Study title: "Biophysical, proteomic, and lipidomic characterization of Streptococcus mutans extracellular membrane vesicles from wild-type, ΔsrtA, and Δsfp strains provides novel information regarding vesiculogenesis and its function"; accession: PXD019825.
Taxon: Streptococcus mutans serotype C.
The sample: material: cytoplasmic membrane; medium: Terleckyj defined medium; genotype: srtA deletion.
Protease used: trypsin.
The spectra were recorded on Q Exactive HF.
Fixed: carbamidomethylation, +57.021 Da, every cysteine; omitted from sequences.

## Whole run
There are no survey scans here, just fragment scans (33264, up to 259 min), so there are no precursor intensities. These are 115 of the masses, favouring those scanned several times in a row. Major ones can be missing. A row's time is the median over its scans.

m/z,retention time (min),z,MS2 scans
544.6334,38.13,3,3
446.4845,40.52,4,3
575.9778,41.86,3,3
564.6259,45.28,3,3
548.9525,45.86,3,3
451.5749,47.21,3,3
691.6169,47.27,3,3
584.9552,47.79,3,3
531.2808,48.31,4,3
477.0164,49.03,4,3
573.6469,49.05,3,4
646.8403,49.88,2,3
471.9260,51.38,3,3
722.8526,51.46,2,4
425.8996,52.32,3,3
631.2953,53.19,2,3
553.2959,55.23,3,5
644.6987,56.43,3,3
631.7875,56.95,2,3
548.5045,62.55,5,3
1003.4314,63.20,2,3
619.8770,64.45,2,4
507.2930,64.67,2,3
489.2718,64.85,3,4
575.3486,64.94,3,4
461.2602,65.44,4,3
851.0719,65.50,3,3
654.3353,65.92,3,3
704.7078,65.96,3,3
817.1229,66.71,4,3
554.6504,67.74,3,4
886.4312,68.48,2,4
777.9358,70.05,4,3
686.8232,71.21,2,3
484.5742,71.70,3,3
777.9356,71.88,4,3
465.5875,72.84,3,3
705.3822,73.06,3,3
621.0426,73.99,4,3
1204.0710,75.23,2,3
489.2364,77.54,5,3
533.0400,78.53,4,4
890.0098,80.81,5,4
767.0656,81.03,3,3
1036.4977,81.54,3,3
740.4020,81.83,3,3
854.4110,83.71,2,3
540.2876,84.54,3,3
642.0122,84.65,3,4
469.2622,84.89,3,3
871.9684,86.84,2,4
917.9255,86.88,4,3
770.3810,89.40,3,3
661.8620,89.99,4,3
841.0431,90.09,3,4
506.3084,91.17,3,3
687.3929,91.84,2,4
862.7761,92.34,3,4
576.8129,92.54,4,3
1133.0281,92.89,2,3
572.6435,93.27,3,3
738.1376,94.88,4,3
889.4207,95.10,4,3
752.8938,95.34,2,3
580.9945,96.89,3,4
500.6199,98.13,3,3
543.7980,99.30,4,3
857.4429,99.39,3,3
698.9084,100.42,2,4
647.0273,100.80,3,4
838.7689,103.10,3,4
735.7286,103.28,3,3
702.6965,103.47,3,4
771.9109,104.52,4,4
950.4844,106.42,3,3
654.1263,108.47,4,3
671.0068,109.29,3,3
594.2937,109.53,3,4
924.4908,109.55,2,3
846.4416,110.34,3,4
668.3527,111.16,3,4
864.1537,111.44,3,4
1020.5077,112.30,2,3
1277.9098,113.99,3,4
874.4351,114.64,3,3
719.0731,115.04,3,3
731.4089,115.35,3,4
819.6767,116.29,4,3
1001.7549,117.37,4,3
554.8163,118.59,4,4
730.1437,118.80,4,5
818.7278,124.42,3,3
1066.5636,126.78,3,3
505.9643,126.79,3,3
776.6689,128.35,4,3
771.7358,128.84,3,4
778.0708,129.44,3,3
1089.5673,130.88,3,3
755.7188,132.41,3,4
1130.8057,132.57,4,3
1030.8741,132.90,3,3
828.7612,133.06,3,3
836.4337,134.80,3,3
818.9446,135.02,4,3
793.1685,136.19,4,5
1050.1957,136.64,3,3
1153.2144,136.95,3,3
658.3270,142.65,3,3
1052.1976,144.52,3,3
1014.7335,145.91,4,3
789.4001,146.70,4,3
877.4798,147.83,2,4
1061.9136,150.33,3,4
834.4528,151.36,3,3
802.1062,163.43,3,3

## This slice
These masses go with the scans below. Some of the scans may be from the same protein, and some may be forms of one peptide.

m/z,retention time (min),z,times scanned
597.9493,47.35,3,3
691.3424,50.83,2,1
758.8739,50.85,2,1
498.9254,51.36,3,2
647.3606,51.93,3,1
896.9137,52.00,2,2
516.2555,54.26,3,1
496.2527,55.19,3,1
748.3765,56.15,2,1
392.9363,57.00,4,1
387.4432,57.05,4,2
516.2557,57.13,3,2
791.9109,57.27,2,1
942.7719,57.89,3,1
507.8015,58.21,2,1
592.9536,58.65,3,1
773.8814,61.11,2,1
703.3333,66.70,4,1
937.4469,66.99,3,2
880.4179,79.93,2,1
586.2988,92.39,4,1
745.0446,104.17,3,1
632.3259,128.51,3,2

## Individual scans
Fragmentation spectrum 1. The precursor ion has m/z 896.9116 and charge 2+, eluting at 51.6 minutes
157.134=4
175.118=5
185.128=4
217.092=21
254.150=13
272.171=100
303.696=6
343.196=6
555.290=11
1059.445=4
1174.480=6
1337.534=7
Matched peaks: 272.171 (y2), 254.150 (b3-H2O), 555.290 (y5), 1337.534 (y11), 343.196 (int(ASLA)), 1174.480 (y10), 175.118 (y1), 1059.445 (y9), 157.134 (a2), 185.128 (b2)
Proposed peptide: LASLAYDDQCTPAN[+0.9840]PR
Certainty: 90%
Protein: Aldehyde-alcohol dehydrogenase (adhE, A0AAX1K2M4)

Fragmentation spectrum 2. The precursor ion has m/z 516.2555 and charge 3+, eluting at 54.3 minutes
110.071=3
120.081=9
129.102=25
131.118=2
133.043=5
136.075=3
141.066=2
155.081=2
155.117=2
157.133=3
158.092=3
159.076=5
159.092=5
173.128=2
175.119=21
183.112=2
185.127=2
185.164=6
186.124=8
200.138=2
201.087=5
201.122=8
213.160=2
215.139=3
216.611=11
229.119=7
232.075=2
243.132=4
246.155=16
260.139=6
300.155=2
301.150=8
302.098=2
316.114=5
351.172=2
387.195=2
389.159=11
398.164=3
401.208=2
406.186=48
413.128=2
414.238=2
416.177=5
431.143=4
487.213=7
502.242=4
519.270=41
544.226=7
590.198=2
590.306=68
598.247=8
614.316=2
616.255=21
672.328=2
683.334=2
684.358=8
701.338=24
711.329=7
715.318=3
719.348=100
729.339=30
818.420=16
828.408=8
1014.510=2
Matched peaks: 719.348 (y6), 590.306 (y5), 406.186 (y3), 519.270 (y4), 729.339 (b7), 701.338 (y6-H2O), 616.255 (b6), 175.119 (y1), 818.420 (y7), 246.155 (y2), 389.159 (y3-NH3), 201.122 (int(VE-CO)), 828.408 (b8), 598.247 (b6-H2O), 186.124 (b2), 301.150 (b3), 711.329 (b7-H2O), 229.119 (int(VE)), 487.213 (b5), 185.164 (int(LV-CO)), 260.139 (y4++), 416.177 (b4), 133.043 (imm C(cam)), 316.114 (int(DAE)), 201.087 (int(AE)), 243.132 (int(EL)), 502.242 (y4-NH3), 431.143 (int(DDAE)), 157.133 (int(AL-CO)), 398.164 (b4-H2O), 215.139 (int(EL-CO)), 158.092 (y1-NH3), 351.172 (y6-H2O++), 232.075 (int(CA)), 302.098 (int(DDA)), 213.160 (int(LV)), 185.127 (int(AL)), 300.155 (int(VEA))
Proposed peptide: GKDDAELVEALCAR
Certainty: 99%
Protein: Aldehyde-alcohol dehydrogenase (adhE, A0AAX1K2M4)

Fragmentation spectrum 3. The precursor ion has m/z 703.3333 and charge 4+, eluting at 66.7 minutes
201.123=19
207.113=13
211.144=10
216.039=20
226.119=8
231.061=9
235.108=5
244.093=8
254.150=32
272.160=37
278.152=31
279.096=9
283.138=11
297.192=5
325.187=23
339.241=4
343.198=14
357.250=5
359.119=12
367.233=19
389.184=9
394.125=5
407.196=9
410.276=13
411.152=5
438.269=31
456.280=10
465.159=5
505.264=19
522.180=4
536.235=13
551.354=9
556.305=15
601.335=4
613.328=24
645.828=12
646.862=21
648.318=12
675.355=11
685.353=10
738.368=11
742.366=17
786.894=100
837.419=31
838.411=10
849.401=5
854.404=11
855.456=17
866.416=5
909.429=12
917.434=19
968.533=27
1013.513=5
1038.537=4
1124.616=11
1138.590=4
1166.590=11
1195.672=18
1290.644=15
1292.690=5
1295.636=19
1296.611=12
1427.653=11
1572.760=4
Matched peaks: 786.894 (y13++), 272.160 (b3), 254.150 (b3-H2O), 438.269 (b5-H2O), 278.152 (y2), 837.419 (y14++), 201.123 (int(SL)), 917.434 (y15++), 367.233 (b4-H2O), 1290.644 (y10), 343.198 (int(ASLA)), 536.235 (y4), 207.113 (int(AY-CO)), 359.119 (int(DDQ)), 909.429 (y7), 645.828 (y10++), 283.138 (int(PAN)), 738.368 (y12++), 456.280 (b5), 407.196 (y3), 231.061 (int(DD)), 389.184 (y3-H2O), 279.096 (int(YD)), 244.093 (int(DQ)), 226.119 (int(QP)), 235.108 (int(AY)), 394.125 (int(YDD)), 849.401 (b8), 465.159 (int(AYDD)), 601.335 (b6-H2O), 1572.760 (y13), 522.180 (int(YDDQ))
Proposed peptide: LASLAYDDQCTPANPRQPYIEEMK
Certainty: 99%
Protein: Aldehyde-alcohol dehydrogenase (adhE, A0AAX1K2M4)
Probable second peptide in the scan: IPAGVLLEGPPGTGK (2+, m/z 703.41): 211.144 (b2), 551.354 (b6), 556.305 (y6), 613.328 (y7), 742.366 (y8), 855.456 (y9), 968.533 (y10), 1195.672 (y13)

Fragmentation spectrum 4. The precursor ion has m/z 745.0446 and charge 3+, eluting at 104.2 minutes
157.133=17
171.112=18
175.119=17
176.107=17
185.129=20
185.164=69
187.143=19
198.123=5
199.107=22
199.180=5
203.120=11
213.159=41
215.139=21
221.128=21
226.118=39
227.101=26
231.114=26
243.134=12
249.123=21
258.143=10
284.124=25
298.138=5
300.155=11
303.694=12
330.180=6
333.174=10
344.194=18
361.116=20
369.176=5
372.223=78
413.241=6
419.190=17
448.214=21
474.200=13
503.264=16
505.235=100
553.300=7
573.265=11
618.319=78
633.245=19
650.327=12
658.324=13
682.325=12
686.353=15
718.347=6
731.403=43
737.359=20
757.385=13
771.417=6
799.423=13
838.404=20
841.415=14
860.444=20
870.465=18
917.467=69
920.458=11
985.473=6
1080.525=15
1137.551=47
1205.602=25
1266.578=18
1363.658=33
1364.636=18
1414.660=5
Matched peaks: nothing assigned
Proposed peptide: none found

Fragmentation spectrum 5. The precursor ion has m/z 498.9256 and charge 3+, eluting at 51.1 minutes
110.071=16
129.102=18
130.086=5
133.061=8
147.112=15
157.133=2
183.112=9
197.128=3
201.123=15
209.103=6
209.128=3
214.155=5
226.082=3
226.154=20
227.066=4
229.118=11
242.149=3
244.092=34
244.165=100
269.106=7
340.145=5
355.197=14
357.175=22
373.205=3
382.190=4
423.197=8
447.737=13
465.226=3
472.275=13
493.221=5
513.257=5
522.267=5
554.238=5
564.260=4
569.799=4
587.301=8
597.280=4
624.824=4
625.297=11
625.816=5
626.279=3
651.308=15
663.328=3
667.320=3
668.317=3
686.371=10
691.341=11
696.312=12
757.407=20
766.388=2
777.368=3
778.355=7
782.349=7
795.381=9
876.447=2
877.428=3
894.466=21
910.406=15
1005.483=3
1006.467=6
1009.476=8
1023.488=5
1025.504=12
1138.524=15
Matched peaks: 244.165 (y2), 244.092 (int(DQ)), 357.175 (b3), 894.466 (y8), 757.407 (y7), 226.154 (y2-H2O), 129.102 (y1-H2O), 110.071 (imm H), 201.123 (a2), 147.112 (y1), 355.197 (y3-H2O), 472.275 (y4), 447.737 (y8++), 1025.504 (y9), 229.118 (b2), 691.341 (y12++), 686.371 (y6), 423.197 (int(HAVD)), 587.301 (y5), 269.106 (int(MH)), 1006.467 (b9-NH3), 209.103 (int(HA)), 340.145 (int(MHA)), 1023.488 (b9), 130.086 (y1-NH3), 513.257 (y9++), 214.155 (int(QL-CO)), 382.190 (int(LMH)), 624.824 (y11-H2O++), 569.799 (y10++), 373.205 (y3), 1005.483 (b9-H2O), 242.149 (int(QL)), 876.447 (y8-H2O)
Proposed peptide: IDQLMHAVDVEPK
Certainty: 99%
Protein: Aldehyde-alcohol dehydrogenase (adhE, A0AAX1K2M4)

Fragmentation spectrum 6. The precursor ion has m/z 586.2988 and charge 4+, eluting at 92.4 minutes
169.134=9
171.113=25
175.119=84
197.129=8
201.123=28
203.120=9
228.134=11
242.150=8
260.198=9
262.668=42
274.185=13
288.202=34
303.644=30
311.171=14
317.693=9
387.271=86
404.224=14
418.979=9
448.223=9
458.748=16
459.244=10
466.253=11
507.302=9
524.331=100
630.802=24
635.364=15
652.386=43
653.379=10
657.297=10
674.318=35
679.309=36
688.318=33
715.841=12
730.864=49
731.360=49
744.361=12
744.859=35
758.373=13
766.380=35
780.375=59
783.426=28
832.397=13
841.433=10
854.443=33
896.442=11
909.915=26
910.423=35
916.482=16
Matched peaks: 524.331 (y4), 387.271 (y3), 175.119 (y1), 780.375 (b16++), 652.386 (y5), 262.668 (y4++), 679.309 (b14-H2O++), 744.859 (b15++), 288.202 (y2), 688.318 (b14++), 201.123 (int(IS)), 783.426 (y6), 171.113 (int(GL)), 635.364 (y5-NH3), 507.302 (y4-NH3), 242.150 (int(GLA))
Proposed peptide: TGGEFGLPHGLAISIAMQHVIR and a calcium ion in place of two protons (+37.947 Da), position not fixed by the fragments
Certainty: 40%
Protein: Aldehyde-alcohol dehydrogenase (adhE, A0AAX1K2M4), if the peptide is right

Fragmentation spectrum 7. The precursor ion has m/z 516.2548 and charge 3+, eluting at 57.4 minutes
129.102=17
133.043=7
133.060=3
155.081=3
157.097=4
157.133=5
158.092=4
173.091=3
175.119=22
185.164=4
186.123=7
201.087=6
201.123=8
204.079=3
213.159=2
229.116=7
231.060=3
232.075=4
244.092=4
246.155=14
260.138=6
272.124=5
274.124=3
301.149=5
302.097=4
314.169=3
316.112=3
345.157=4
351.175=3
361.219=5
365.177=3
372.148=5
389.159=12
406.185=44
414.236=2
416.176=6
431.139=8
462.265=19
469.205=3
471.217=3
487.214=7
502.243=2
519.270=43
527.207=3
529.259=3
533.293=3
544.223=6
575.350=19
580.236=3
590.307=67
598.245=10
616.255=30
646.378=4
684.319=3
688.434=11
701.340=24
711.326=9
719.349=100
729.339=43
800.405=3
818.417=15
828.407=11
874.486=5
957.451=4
The same precursor as scan 2, but 3 min later. Recurring here: scan 2's y1, y2, y3, y4, y4++, y5, y6 and y7.
Matched peaks: 719.349 (y6), 590.307 (y5), 406.185 (y3), 519.270 (y4), 729.339 (b7), 616.255 (b6), 701.340 (y6-H2O), 175.119 (y1), 818.417 (y7), 246.155 (y2), 389.159 (y3-NH3), 828.407 (b8), 598.245 (b6-H2O), 711.326 (b7-H2O), 431.139 (int(DDAE)), 201.123 (int(VE-CO)), 186.123 (b2), 487.214 (b5), 229.116 (int(VE)), 133.043 (imm C(cam)), 201.087 (int(AE)), 260.138 (y4++), 416.176 (b4), 301.149 (b3), 302.097 (int(DDA)), 185.164 (int(LV-CO)), 232.075 (int(CA)), 158.092 (y1-NH3), 345.157 (int(ALC)), 957.451 (b9), 314.169 (int(AEL)), 204.079 (int(CA-CO)), 231.060 (int(DD)), 365.177 (b7++), 351.175 (y6-H2O++), 173.091 (int(AE-CO)), 800.405 (y7-H2O), 469.205 (b5-H2O), 316.112 (int(DAE)), 502.243 (y4-NH3), 213.159 (int(LV))
Proposed peptide: GKDDAELVEALCAR
Certainty: 99%
Protein: Aldehyde-alcohol dehydrogenase (adhE, A0AAX1K2M4)

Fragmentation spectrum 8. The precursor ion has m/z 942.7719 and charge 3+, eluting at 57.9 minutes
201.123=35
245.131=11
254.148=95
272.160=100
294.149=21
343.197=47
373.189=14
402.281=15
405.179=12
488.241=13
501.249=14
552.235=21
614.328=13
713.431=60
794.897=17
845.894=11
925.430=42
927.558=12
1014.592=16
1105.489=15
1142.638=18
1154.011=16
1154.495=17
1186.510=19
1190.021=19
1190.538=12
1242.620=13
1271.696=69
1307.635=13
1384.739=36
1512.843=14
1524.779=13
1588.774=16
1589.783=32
Relative to scan 3, the neutral mass is about 15.99 Da heavier. Shared peaks include that scan's b3. Shifted by that mass, divided by the ion's charge: that scan's y2 to 294.149, y4 to 552.235, y7 to 925.430, y13 to 1588.774, y13++ to 794.897.
Matched peaks: 272.160 (b3), 254.148 (b3-H2O), 343.197 (int(ASLA)), 925.430 (y7), 552.235 (y4), 294.149 (y2), 794.897 (y13++), 1588.774 (y13), 1524.779 (y13-CH4SO), 405.179 (y3-H2O)
Proposed peptide: LASLAYDDQCTPANPRQPYIEEM[+15.9949]K
Certainty: 60%
Protein: Aldehyde-alcohol dehydrogenase (adhE, A0AAX1K2M4), if the peptide is right

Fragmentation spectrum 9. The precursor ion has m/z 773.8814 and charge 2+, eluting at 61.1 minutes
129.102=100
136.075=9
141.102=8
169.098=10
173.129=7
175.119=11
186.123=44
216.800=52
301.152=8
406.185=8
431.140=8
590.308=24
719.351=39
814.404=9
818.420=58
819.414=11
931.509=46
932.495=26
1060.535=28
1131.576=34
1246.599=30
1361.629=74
The same neutral mass as scan 2, at another charge, but 7 min later. Shared peaks include that scan's b2, b3, y1, y3, y5, y6 and y7.
Matched peaks: 1361.629 (y12), 818.420 (y7), 931.509 (y8), 186.123 (b2), 719.351 (y6), 1131.576 (y10), 1246.599 (y11), 1060.535 (y9), 590.308 (y5), 175.119 (y1), 169.098 (b2-NH3), 406.185 (y3), 301.152 (b3), 431.140 (int(DDAE))
Proposed peptide: GKDDAELVEALCAR
Certainty: 99%
Protein: Aldehyde-alcohol dehydrogenase (adhE, A0AAX1K2M4)

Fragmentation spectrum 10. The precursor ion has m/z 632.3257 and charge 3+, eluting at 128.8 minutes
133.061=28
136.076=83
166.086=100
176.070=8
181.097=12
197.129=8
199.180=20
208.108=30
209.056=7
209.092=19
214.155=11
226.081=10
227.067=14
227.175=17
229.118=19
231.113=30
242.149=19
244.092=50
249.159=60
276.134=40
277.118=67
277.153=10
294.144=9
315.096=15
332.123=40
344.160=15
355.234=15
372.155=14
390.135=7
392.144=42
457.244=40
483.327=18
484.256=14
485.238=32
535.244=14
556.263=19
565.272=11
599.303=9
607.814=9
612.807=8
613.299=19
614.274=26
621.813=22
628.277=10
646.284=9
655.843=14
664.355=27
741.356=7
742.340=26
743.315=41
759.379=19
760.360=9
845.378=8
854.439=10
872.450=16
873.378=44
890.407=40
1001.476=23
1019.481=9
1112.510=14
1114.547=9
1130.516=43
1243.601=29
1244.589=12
Matched peaks: 166.086 (y1), 136.076 (imm Y), 277.118 (y2-NH3), 249.159 (int(YI-CO)), 244.092 (int(DQ)), 873.378 (b7-H2O), 1130.516 (b9-NH3), 392.144 (y3-NH3), 743.315 (b6-NH3), 276.134 (y2-H2O), 485.238 (b4-NH3), 208.108 (b2-H2O), 1243.601 (b10-NH3), 614.274 (b5-NH3), 742.340 (b6-H2O), 1001.476 (b8-H2O), 621.813 (b10-H2O++), 199.180 (int(LL-CO)), 242.149 (int(QL)), 613.299 (b5-H2O), 229.118 (int(ID)), 209.092 (b2-NH3), 483.327 (int(KQLL)), 227.175 (int(LL)), 355.234 (int(QLL)), 372.155 (b3-NH3), 484.256 (b4-H2O), 214.155 (int(QL-CO)), 565.272 (b9-H2O++), 277.153 (int(YI)), 760.360 (b6), 1019.481 (b8), 294.144 (y2), 390.135 (int(EEM))
Proposed peptide: QPYIEEMKQLLIDQF
Certainty: 90%
Protein: Aldehyde-alcohol dehydrogenase (adhE, A0AAX1K2M4)

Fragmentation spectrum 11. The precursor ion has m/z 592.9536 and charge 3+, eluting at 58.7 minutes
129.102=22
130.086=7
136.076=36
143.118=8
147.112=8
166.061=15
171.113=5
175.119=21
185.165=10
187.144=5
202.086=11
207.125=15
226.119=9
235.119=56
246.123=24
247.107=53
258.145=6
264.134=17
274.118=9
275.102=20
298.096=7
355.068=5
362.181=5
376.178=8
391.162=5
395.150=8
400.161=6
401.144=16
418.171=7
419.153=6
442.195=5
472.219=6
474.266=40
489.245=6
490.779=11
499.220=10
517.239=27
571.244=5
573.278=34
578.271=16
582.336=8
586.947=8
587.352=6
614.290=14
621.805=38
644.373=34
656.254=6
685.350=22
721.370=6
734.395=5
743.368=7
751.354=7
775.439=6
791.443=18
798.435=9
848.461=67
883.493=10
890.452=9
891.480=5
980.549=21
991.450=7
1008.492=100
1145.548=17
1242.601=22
Matched peaks: 1008.492 (y9), 848.461 (y8), 235.119 (int(PH)), 474.266 (y4), 621.805 (y11++), 136.076 (imm Y), 644.373 (y6), 573.278 (y10++), 517.239 (b5-H2O), 1242.601 (y11), 175.119 (y1), 275.102 (b2-NH3), 791.443 (y7), 1145.548 (y10), 264.134 (a2), 207.125 (int(PH-CO)), 614.290 (b6-H2O), 274.118 (b2-H2O), 376.178 (b7-H2O++), 143.118 (int(GL-CO)), 395.150 (int(PHC)), 586.947 (prec-H2O+++), 743.368 (y14++), 751.354 (b7-H2O), 418.171 (b4-H2O), 298.096 (int(HC)), 419.153 (b4-NH3), 587.352 (y5), 171.113 (int(GL))
Proposed peptide: QYGSVPHCGFGLGLER
Certainty: 99%
Protein: Asparagine--tRNA ligase (asnS, Q8DTM2)

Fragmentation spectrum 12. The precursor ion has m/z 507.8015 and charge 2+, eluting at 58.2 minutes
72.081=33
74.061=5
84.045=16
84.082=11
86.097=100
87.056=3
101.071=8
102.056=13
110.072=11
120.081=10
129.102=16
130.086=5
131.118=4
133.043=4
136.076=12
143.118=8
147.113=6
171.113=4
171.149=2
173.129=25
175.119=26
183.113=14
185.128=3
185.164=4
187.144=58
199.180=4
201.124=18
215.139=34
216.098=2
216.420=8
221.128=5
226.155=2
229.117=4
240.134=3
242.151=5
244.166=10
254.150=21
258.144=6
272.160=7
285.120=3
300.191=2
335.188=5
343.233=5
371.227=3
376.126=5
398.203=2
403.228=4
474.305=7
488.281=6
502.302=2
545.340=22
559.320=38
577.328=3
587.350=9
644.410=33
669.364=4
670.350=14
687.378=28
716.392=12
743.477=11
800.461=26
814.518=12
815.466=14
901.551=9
Matched peaks: 86.097 (imm L/I), 187.144 (a2), 559.320 (y5), 215.139 (b2), 72.081 (imm V), 687.378 (y6), 175.119 (y1), 800.461 (y7), 84.045 (imm Q-NH3), 670.350 (y6-NH3), 101.071 (imm Q), 242.151 (int(IQ)), 335.188 (y6-H2O++), 74.061 (a1), 229.117 (int(LD)), 669.364 (y6-H2O), 403.228 (y3), 502.302 (y4)
Proposed peptide: TLIQGVLDR
Certainty: 99%
Protein: Asparagine--tRNA ligase (asnS, Q8DTM2)
Probable second peptide in the scan: LSAVVASVLR (2+, m/z 507.82): 201.124 (b2), 272.160 (b3), 371.227 (b4), 474.305 (y4), 545.340 (y5), 644.410 (y6), 743.477 (y7), 814.518 (y8), 901.551 (y9)

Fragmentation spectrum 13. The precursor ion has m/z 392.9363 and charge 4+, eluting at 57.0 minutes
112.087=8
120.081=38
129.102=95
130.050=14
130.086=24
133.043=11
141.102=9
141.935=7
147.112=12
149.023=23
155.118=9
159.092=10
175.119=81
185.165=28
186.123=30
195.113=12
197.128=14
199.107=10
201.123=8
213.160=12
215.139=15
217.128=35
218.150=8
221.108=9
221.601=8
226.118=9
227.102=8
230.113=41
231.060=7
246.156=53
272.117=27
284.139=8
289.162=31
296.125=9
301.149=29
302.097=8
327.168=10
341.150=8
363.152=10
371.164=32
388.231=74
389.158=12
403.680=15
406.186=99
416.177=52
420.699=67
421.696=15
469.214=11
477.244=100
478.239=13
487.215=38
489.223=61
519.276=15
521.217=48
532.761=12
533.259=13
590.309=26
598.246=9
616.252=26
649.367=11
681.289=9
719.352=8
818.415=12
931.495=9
Against scan 9, this peptide measures about 21.97 Da heavier. Recurring here: scan 9's b2, b3, y1, y3 and y5.
Matched peaks: 477.244 (y8++), 406.186 (y3), 175.119 (y1), 420.699 (y7++), 246.156 (y2), 416.177 (b4), 487.215 (b5), 371.164 (y6++), 186.123 (b2), 301.149 (b3), 185.165 (int(LV-CO)), 616.252 (b6), 590.309 (y5), 519.276 (y4), 533.259 (y9-NH3++), 213.160 (int(LV)), 532.761 (y9-H2O++), 389.158 (y3-NH3), 133.043 (imm C(cam)), 598.246 (b6-H2O), 302.097 (int(DDA)), 112.087 (imm R-NH3), 231.060 (int(DD))
Proposed peptide: GKDDAELVEALCAR with a sodium ion in place of a proton (+21.982 Da); the site is not settled
Certainty: 90%
Protein: Aldehyde-alcohol dehydrogenase (adhE, A0AAX1K2M4)

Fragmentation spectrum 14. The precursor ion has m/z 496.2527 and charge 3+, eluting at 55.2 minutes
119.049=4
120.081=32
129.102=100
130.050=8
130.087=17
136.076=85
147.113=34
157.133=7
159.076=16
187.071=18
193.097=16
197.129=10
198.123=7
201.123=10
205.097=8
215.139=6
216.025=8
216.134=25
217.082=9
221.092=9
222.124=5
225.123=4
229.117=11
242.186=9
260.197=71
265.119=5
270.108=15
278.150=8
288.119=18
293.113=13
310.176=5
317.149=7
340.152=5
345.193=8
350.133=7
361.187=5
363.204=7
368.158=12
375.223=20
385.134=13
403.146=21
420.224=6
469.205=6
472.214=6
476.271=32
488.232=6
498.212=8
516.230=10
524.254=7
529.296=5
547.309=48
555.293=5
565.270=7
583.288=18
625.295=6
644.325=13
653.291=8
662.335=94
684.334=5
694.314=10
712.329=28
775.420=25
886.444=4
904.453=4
Matched peaks: 129.102 (y1-H2O), 662.335 (y6), 136.076 (imm Y), 260.197 (y2), 547.309 (y5), 147.113 (y1), 120.081 (imm F), 476.271 (y4), 712.329 (b6), 775.420 (y7), 216.134 (b2), 403.146 (int(DATD)), 375.223 (y3), 288.119 (int(DAT)), 583.288 (b5), 187.071 (int(DA)), 130.087 (y1-NH3), 193.097 (int(GY-CO)), 159.076 (int(DA-CO)), 270.108 (int(DAT-H2O)), 293.113 (int(YE)), 644.325 (y6-H2O), 368.158 (int(FGY)), 229.117 (int(LD)), 694.314 (b6-H2O), 201.123 (int(LD-CO)), 242.186 (y2-H2O), 217.082 (int(TD)), 221.092 (int(GY)), 345.193 (b3-H2O), 205.097 (int(FG)), 363.204 (b3), 350.133 (int(GYE)), 198.123 (b2-H2O), 420.224 (b4), 529.296 (y5-H2O), 684.334 (a6), 555.293 (a5), 265.119 (int(YE-CO)), 886.444 (y8-H2O), 904.453 (y8)
Proposed peptide: SKFGYELDATDLK
Certainty: 99%
Protein: Asparagine--tRNA ligase (asnS, Q8DTM2)

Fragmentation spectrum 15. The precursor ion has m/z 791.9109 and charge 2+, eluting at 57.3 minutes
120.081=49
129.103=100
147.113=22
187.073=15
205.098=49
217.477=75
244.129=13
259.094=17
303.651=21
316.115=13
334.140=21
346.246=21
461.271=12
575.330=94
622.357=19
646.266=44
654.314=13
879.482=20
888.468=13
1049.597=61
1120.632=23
Matched peaks: 129.103 (y1-H2O), 1049.597 (y9), 120.081 (imm F), 205.098 (b2), 1120.632 (y10), 147.113 (y1), 334.140 (b3), 879.482 (y7), 622.357 (y5), 316.115 (int(GEE))
Proposed peptide: FGEEAGLEKFNTIK
Certainty: 99%
Protein: Asparagine--tRNA ligase (asnS, Q8DTM2)

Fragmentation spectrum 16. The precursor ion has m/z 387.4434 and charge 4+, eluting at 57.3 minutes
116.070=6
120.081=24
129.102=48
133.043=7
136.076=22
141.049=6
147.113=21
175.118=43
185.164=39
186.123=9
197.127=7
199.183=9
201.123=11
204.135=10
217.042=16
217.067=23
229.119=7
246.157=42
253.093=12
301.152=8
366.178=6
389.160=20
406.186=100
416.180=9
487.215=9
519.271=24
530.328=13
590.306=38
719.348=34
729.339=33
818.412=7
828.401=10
Same neutral mass as scan 2, in a different charge state, but 3 min later. Shared peaks include scan 2's b8, y1, y2, y3, y4, y5, y6 and y7.
Matched peaks: 406.186 (y3), 175.118 (y1), 246.157 (y2), 590.306 (y5), 719.348 (y6), 729.339 (b7), 519.271 (y4), 389.160 (y3-NH3), 201.123 (int(VE-CO)), 828.401 (b8), 186.123 (b2), 416.180 (b4), 487.215 (b5), 301.152 (b3), 133.043 (imm C(cam)), 818.412 (y7), 229.119 (int(VE))
Proposed peptide: GKDDAELVEALCAR
Certainty: 99%
Protein: Aldehyde-alcohol dehydrogenase (adhE, A0AAX1K2M4)

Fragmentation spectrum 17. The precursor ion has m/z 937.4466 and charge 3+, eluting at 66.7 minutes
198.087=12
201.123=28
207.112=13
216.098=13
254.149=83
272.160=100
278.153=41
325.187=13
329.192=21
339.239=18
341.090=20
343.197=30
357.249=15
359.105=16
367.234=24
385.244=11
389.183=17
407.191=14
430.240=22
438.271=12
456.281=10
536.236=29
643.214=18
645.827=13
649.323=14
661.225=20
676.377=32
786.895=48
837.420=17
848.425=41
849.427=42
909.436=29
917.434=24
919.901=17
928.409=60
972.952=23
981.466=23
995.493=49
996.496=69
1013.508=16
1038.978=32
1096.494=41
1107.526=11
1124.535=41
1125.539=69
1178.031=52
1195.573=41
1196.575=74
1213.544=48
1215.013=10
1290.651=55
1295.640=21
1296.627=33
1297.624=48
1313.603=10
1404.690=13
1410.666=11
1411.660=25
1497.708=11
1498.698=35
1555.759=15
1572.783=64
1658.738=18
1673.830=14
The same neutral mass as scan 3, in a different charge state and at about the same time. Shared peaks include scan 3's y4, y7, y10, y10++, y13, y13++, y14++ and y15++.
Matched peaks: 272.160 (b3), 254.149 (b3-H2O), 1572.783 (y13), 1290.651 (y10), 1178.031 (y19++), 786.895 (y13++), 1213.544 (y20++), 278.153 (y2), 1096.494 (y18++), 1038.978 (y17++), 343.197 (int(ASLA)), 536.236 (y4), 909.436 (y7), 201.123 (int(SL)), 367.234 (b4-H2O), 917.434 (y15++), 972.952 (y16-NH3++), 981.466 (y16++), 389.183 (y3-H2O), 837.420 (y14++), 357.249 (a4), 1555.759 (y13-NH3), 1673.830 (y14), 649.323 (y5), 407.191 (y3), 645.827 (y10++), 1404.690 (y11), 438.271 (b5-H2O), 385.244 (b4), 1313.603 (y22++), 456.281 (b5)
Proposed peptide: LASLAYDDQCTPANPRQPYIEEMK
Certainty: 99%
Protein: Aldehyde-alcohol dehydrogenase (adhE, A0AAX1K2M4)
Probable second peptide in the scan: QSCSNTAEFGDFVTGPR (2+, m/z 936.91): 216.098 (b2), 329.192 (y3), 430.240 (y4), 676.377 (y6), 848.425 (y8), 995.493 (y9), 1124.535 (y10), 1195.573 (y11), 1296.627 (y12), 1410.666 (y13)

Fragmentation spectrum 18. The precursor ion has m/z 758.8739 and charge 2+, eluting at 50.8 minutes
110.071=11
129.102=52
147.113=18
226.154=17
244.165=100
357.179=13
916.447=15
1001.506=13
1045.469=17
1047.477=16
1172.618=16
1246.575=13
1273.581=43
Relative to scan 5, the neutral mass is about 21.98 Da heavier. The peaks in common include that scan's b3, y1 and y2. Shifted by that mass: scan 5's b9 to 1045.469, y8 to 916.447, y9 to 1047.477.
Matched peaks: 244.165 (y2), 129.102 (y1-H2O), 1273.581 (b11), 147.113 (y1), 226.154 (y2-H2O), 1045.469 (b9), 1047.477 (y9), 916.447 (y8), 357.179 (b3), 110.071 (imm H)
Proposed peptide: IDQLMHAVDVEPK and a sodium ion in place of a proton (+21.982 Da), position not fixed by the fragments
Certainty: 90%
Protein: Aldehyde-alcohol dehydrogenase (adhE, A0AAX1K2M4)

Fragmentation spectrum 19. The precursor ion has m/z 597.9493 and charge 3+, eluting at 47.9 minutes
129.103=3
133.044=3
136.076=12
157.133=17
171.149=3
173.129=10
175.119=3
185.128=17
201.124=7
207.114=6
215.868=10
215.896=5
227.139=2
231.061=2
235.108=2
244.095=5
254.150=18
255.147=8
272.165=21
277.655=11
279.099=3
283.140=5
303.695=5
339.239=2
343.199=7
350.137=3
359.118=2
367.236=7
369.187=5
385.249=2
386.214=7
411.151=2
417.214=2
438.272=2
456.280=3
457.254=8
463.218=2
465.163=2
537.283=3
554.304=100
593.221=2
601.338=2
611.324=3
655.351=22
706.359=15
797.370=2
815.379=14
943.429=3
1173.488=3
Against scan 1, the neutral mass is about 0.98 Da lighter. Shared peaks include scan 1's b2 and y1. Shifted by that mass: scan 1's y5 to 554.304, y10 to 1173.488.
Matched peaks: 554.304 (y5), 655.351 (y6), 272.165 (b3), 254.150 (b3-H2O), 157.133 (a2), 185.128 (b2), 815.379 (y7), 136.076 (imm Y), 277.655 (y5++), 173.129 (int(SL-CO)), 457.254 (y4), 255.147 (y2-NH3), 201.124 (int(SL)), 343.199 (int(ASLA)), 386.214 (y3), 367.236 (b4-H2O), 207.114 (int(AY-CO)), 283.140 (int(PAN)), 369.187 (y3-NH3), 537.283 (y5-NH3), 175.119 (y1), 456.280 (b5), 350.137 (int(AYD)), 943.429 (y8), 1173.488 (y10), 279.099 (int(YD)), 133.044 (imm C(cam)), 601.338 (b6-H2O), 231.061 (int(DD)), 465.163 (int(AYDD)), 385.249 (b4), 359.118 (int(DDQ)), 235.108 (int(AY)), 438.272 (b5-H2O), 797.370 (y7-H2O), 463.218 (y8-H2O++)
Proposed peptide: LASLAYDDQCTPANPR
Certainty: 99%
Protein: Aldehyde-alcohol dehydrogenase (adhE, A0AAX1K2M4)

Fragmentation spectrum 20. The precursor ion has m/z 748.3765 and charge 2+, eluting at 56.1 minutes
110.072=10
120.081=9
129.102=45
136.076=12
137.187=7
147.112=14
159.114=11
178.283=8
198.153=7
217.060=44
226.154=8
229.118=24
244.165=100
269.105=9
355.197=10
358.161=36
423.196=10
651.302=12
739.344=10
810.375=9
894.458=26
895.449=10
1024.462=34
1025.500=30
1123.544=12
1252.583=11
Compared with scan 5, the neutral mass is about 0.98 Da heavier. Recurring here: scan 5's b2, y1, y2, y8 and y9. Shifted by that mass: that scan's b3 to 358.161, b9 to 1024.462.
Matched peaks: 244.165 (y2), 129.102 (y1-H2O), 358.161 (b3), 1024.462 (b9), 1025.500 (y9), 894.458 (y8), 229.118 (b2), 147.112 (y1), 1123.544 (b10), 1252.583 (b11), 110.072 (imm H), 423.196 (int(HAVD)), 739.344 (b6), 355.197 (y3-H2O), 810.375 (b7), 269.105 (int(MH)), 226.154 (y2-H2O)
Proposed peptide: IDQ[+0.9840]LMHAVDVEPK
Certainty: 99%
Protein: Aldehyde-alcohol dehydrogenase (adhE, A0AAX1K2M4)

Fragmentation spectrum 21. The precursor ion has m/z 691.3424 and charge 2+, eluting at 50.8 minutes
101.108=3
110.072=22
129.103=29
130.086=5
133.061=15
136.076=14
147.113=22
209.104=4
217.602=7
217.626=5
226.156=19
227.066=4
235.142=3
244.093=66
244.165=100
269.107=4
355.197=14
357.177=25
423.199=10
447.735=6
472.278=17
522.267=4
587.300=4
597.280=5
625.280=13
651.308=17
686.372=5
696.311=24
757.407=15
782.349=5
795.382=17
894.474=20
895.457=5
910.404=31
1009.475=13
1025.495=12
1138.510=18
Compared with scan 5, this peptide measures about 113.08 Da lighter. The peaks in common include that scan's y2, y4, y5, y6, y7, y8, y8++ and y9. Moved by the same mass: scan 5's b3 to 244.093 (b2 here), b9 to 910.404 (b8 here).
Matched peaks: 244.165 (y2), 244.093 (b2), 910.404 (b8), 129.103 (y1-H2O), 357.177 (b3), 696.311 (b6), 147.113 (y1), 110.072 (imm H), 894.474 (y8), 226.156 (y2-H2O), 1138.510 (b10), 795.382 (b7), 472.278 (y4), 757.407 (y7), 355.197 (y3-H2O), 1009.475 (b9), 625.280 (b5), 1025.495 (y9), 423.199 (int(HAVD)), 447.735 (y8++), 686.372 (y6), 597.280 (a5), 130.086 (y1-NH3), 227.066 (b2-NH3), 209.104 (int(HA)), 587.300 (y5), 269.107 (int(MH)), 101.108 (imm K)
Proposed peptide: DQLMHAVDVEPK
Certainty: 99%
Protein: Aldehyde-alcohol dehydrogenase (adhE, A0AAX1K2M4)

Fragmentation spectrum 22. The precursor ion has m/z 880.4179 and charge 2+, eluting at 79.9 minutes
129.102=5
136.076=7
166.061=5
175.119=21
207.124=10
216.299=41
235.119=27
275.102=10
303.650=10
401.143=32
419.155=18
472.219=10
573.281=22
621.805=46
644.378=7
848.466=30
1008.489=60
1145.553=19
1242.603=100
Relative to scan 11, the neutral mass is about 17.02 Da lighter. The peaks in common include that scan's y1, y6, y8, y9, y10, y10++, y11 and y11++.
Matched peaks: 1242.603 (y11), 1008.489 (y9), 621.805 (y11++), 401.143 (b4-H2O), 848.466 (y8), 235.119 (int(PH)), 573.281 (y10++), 175.119 (y1), 1145.553 (y10), 419.155 (b4), 275.102 (b2), 207.124 (int(PH-CO)), 136.076 (imm Y), 644.378 (y6)
Proposed peptide: [-17.0265]-QYGSVPHCGFGLGLER
Certainty: 99%
Protein: Asparagine--tRNA ligase (asnS, Q8DTM2)

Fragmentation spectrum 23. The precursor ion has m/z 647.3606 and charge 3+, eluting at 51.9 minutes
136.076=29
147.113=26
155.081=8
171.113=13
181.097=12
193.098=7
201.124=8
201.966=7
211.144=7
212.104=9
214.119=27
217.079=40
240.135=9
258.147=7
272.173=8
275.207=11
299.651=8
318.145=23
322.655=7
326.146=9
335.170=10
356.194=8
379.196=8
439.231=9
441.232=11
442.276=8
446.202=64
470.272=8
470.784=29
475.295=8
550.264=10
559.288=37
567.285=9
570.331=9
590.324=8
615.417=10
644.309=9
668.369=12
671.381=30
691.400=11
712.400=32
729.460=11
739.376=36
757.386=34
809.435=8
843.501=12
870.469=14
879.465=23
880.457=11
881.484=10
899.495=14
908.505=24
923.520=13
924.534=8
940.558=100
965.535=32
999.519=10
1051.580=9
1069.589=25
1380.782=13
Matched peaks: nothing assigned
Proposed peptide: unassigned

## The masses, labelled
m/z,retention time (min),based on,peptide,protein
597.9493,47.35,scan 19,LASLAYDDQCTPANPR,adhE
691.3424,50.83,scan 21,DQLMHAVDVEPK,adhE
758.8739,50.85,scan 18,IDQLMHAVDVEPK with a sodium ion in place of a proton (+21.982 Da) (unlocalised),adhE
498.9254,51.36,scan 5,IDQLMHAVDVEPK,adhE
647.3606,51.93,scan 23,unlabelled,-
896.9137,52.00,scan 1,LASLAYDDQCTPAN[+0.9840]PR,adhE
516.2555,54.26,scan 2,GKDDAELVEALCAR,adhE
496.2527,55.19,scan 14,SKFGYELDATDLK,asnS
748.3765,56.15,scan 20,IDQ[+0.9840]LMHAVDVEPK,adhE
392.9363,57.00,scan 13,"GKDDAELVEALCAR and a sodium ion in place of a proton (+21.982 Da), position not fixed by the fragments",adhE
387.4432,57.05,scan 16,GKDDAELVEALCAR,adhE
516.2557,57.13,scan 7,GKDDAELVEALCAR,adhE
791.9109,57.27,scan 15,FGEEAGLEKFNTIK,asnS
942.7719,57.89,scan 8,LASLAYDDQCTPANPRQPYIEEM[+15.9949]K (uncertain),"adhE, if the peptide is right"
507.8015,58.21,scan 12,TLIQGVLDR,asnS
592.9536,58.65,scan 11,QYGSVPHCGFGLGLER,asnS
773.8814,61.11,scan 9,GKDDAELVEALCAR,adhE
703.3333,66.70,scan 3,LASLAYDDQCTPANPRQPYIEEMK,adhE
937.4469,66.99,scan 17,LASLAYDDQCTPANPRQPYIEEMK,adhE
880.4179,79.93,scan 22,[-17.0265]-QYGSVPHCGFGLGLER,asnS
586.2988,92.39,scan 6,"TGGEFGLPHGLAISIAMQHVIR and a calcium ion in place of two protons (+37.947 Da), position not fixed by the fragments (only a guess)","adhE, if the peptide is right"
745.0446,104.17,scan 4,unlabelled,-
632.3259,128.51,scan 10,QPYIEEMKQLLIDQF,adhE

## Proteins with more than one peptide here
- Scans 1, 2, 3, 5, 7, 9, 10, 13, 16, 17, 18, 19, 20 and 21: 6 peptides of Aldehyde-alcohol dehydrogenase (adhE, A0AAX1K2M4). These scans cover residues 815-841 and 859-889 of its 889 residues. Scans 6 and 8 may belong here too.
- Scans 11, 12, 14, 15 and 22: 4 peptides of Asparagine--tRNA ligase (asnS, Q8DTM2). These scans cover residues 59-72, 92-104, 255-263 and 407-422 of its 448 residues.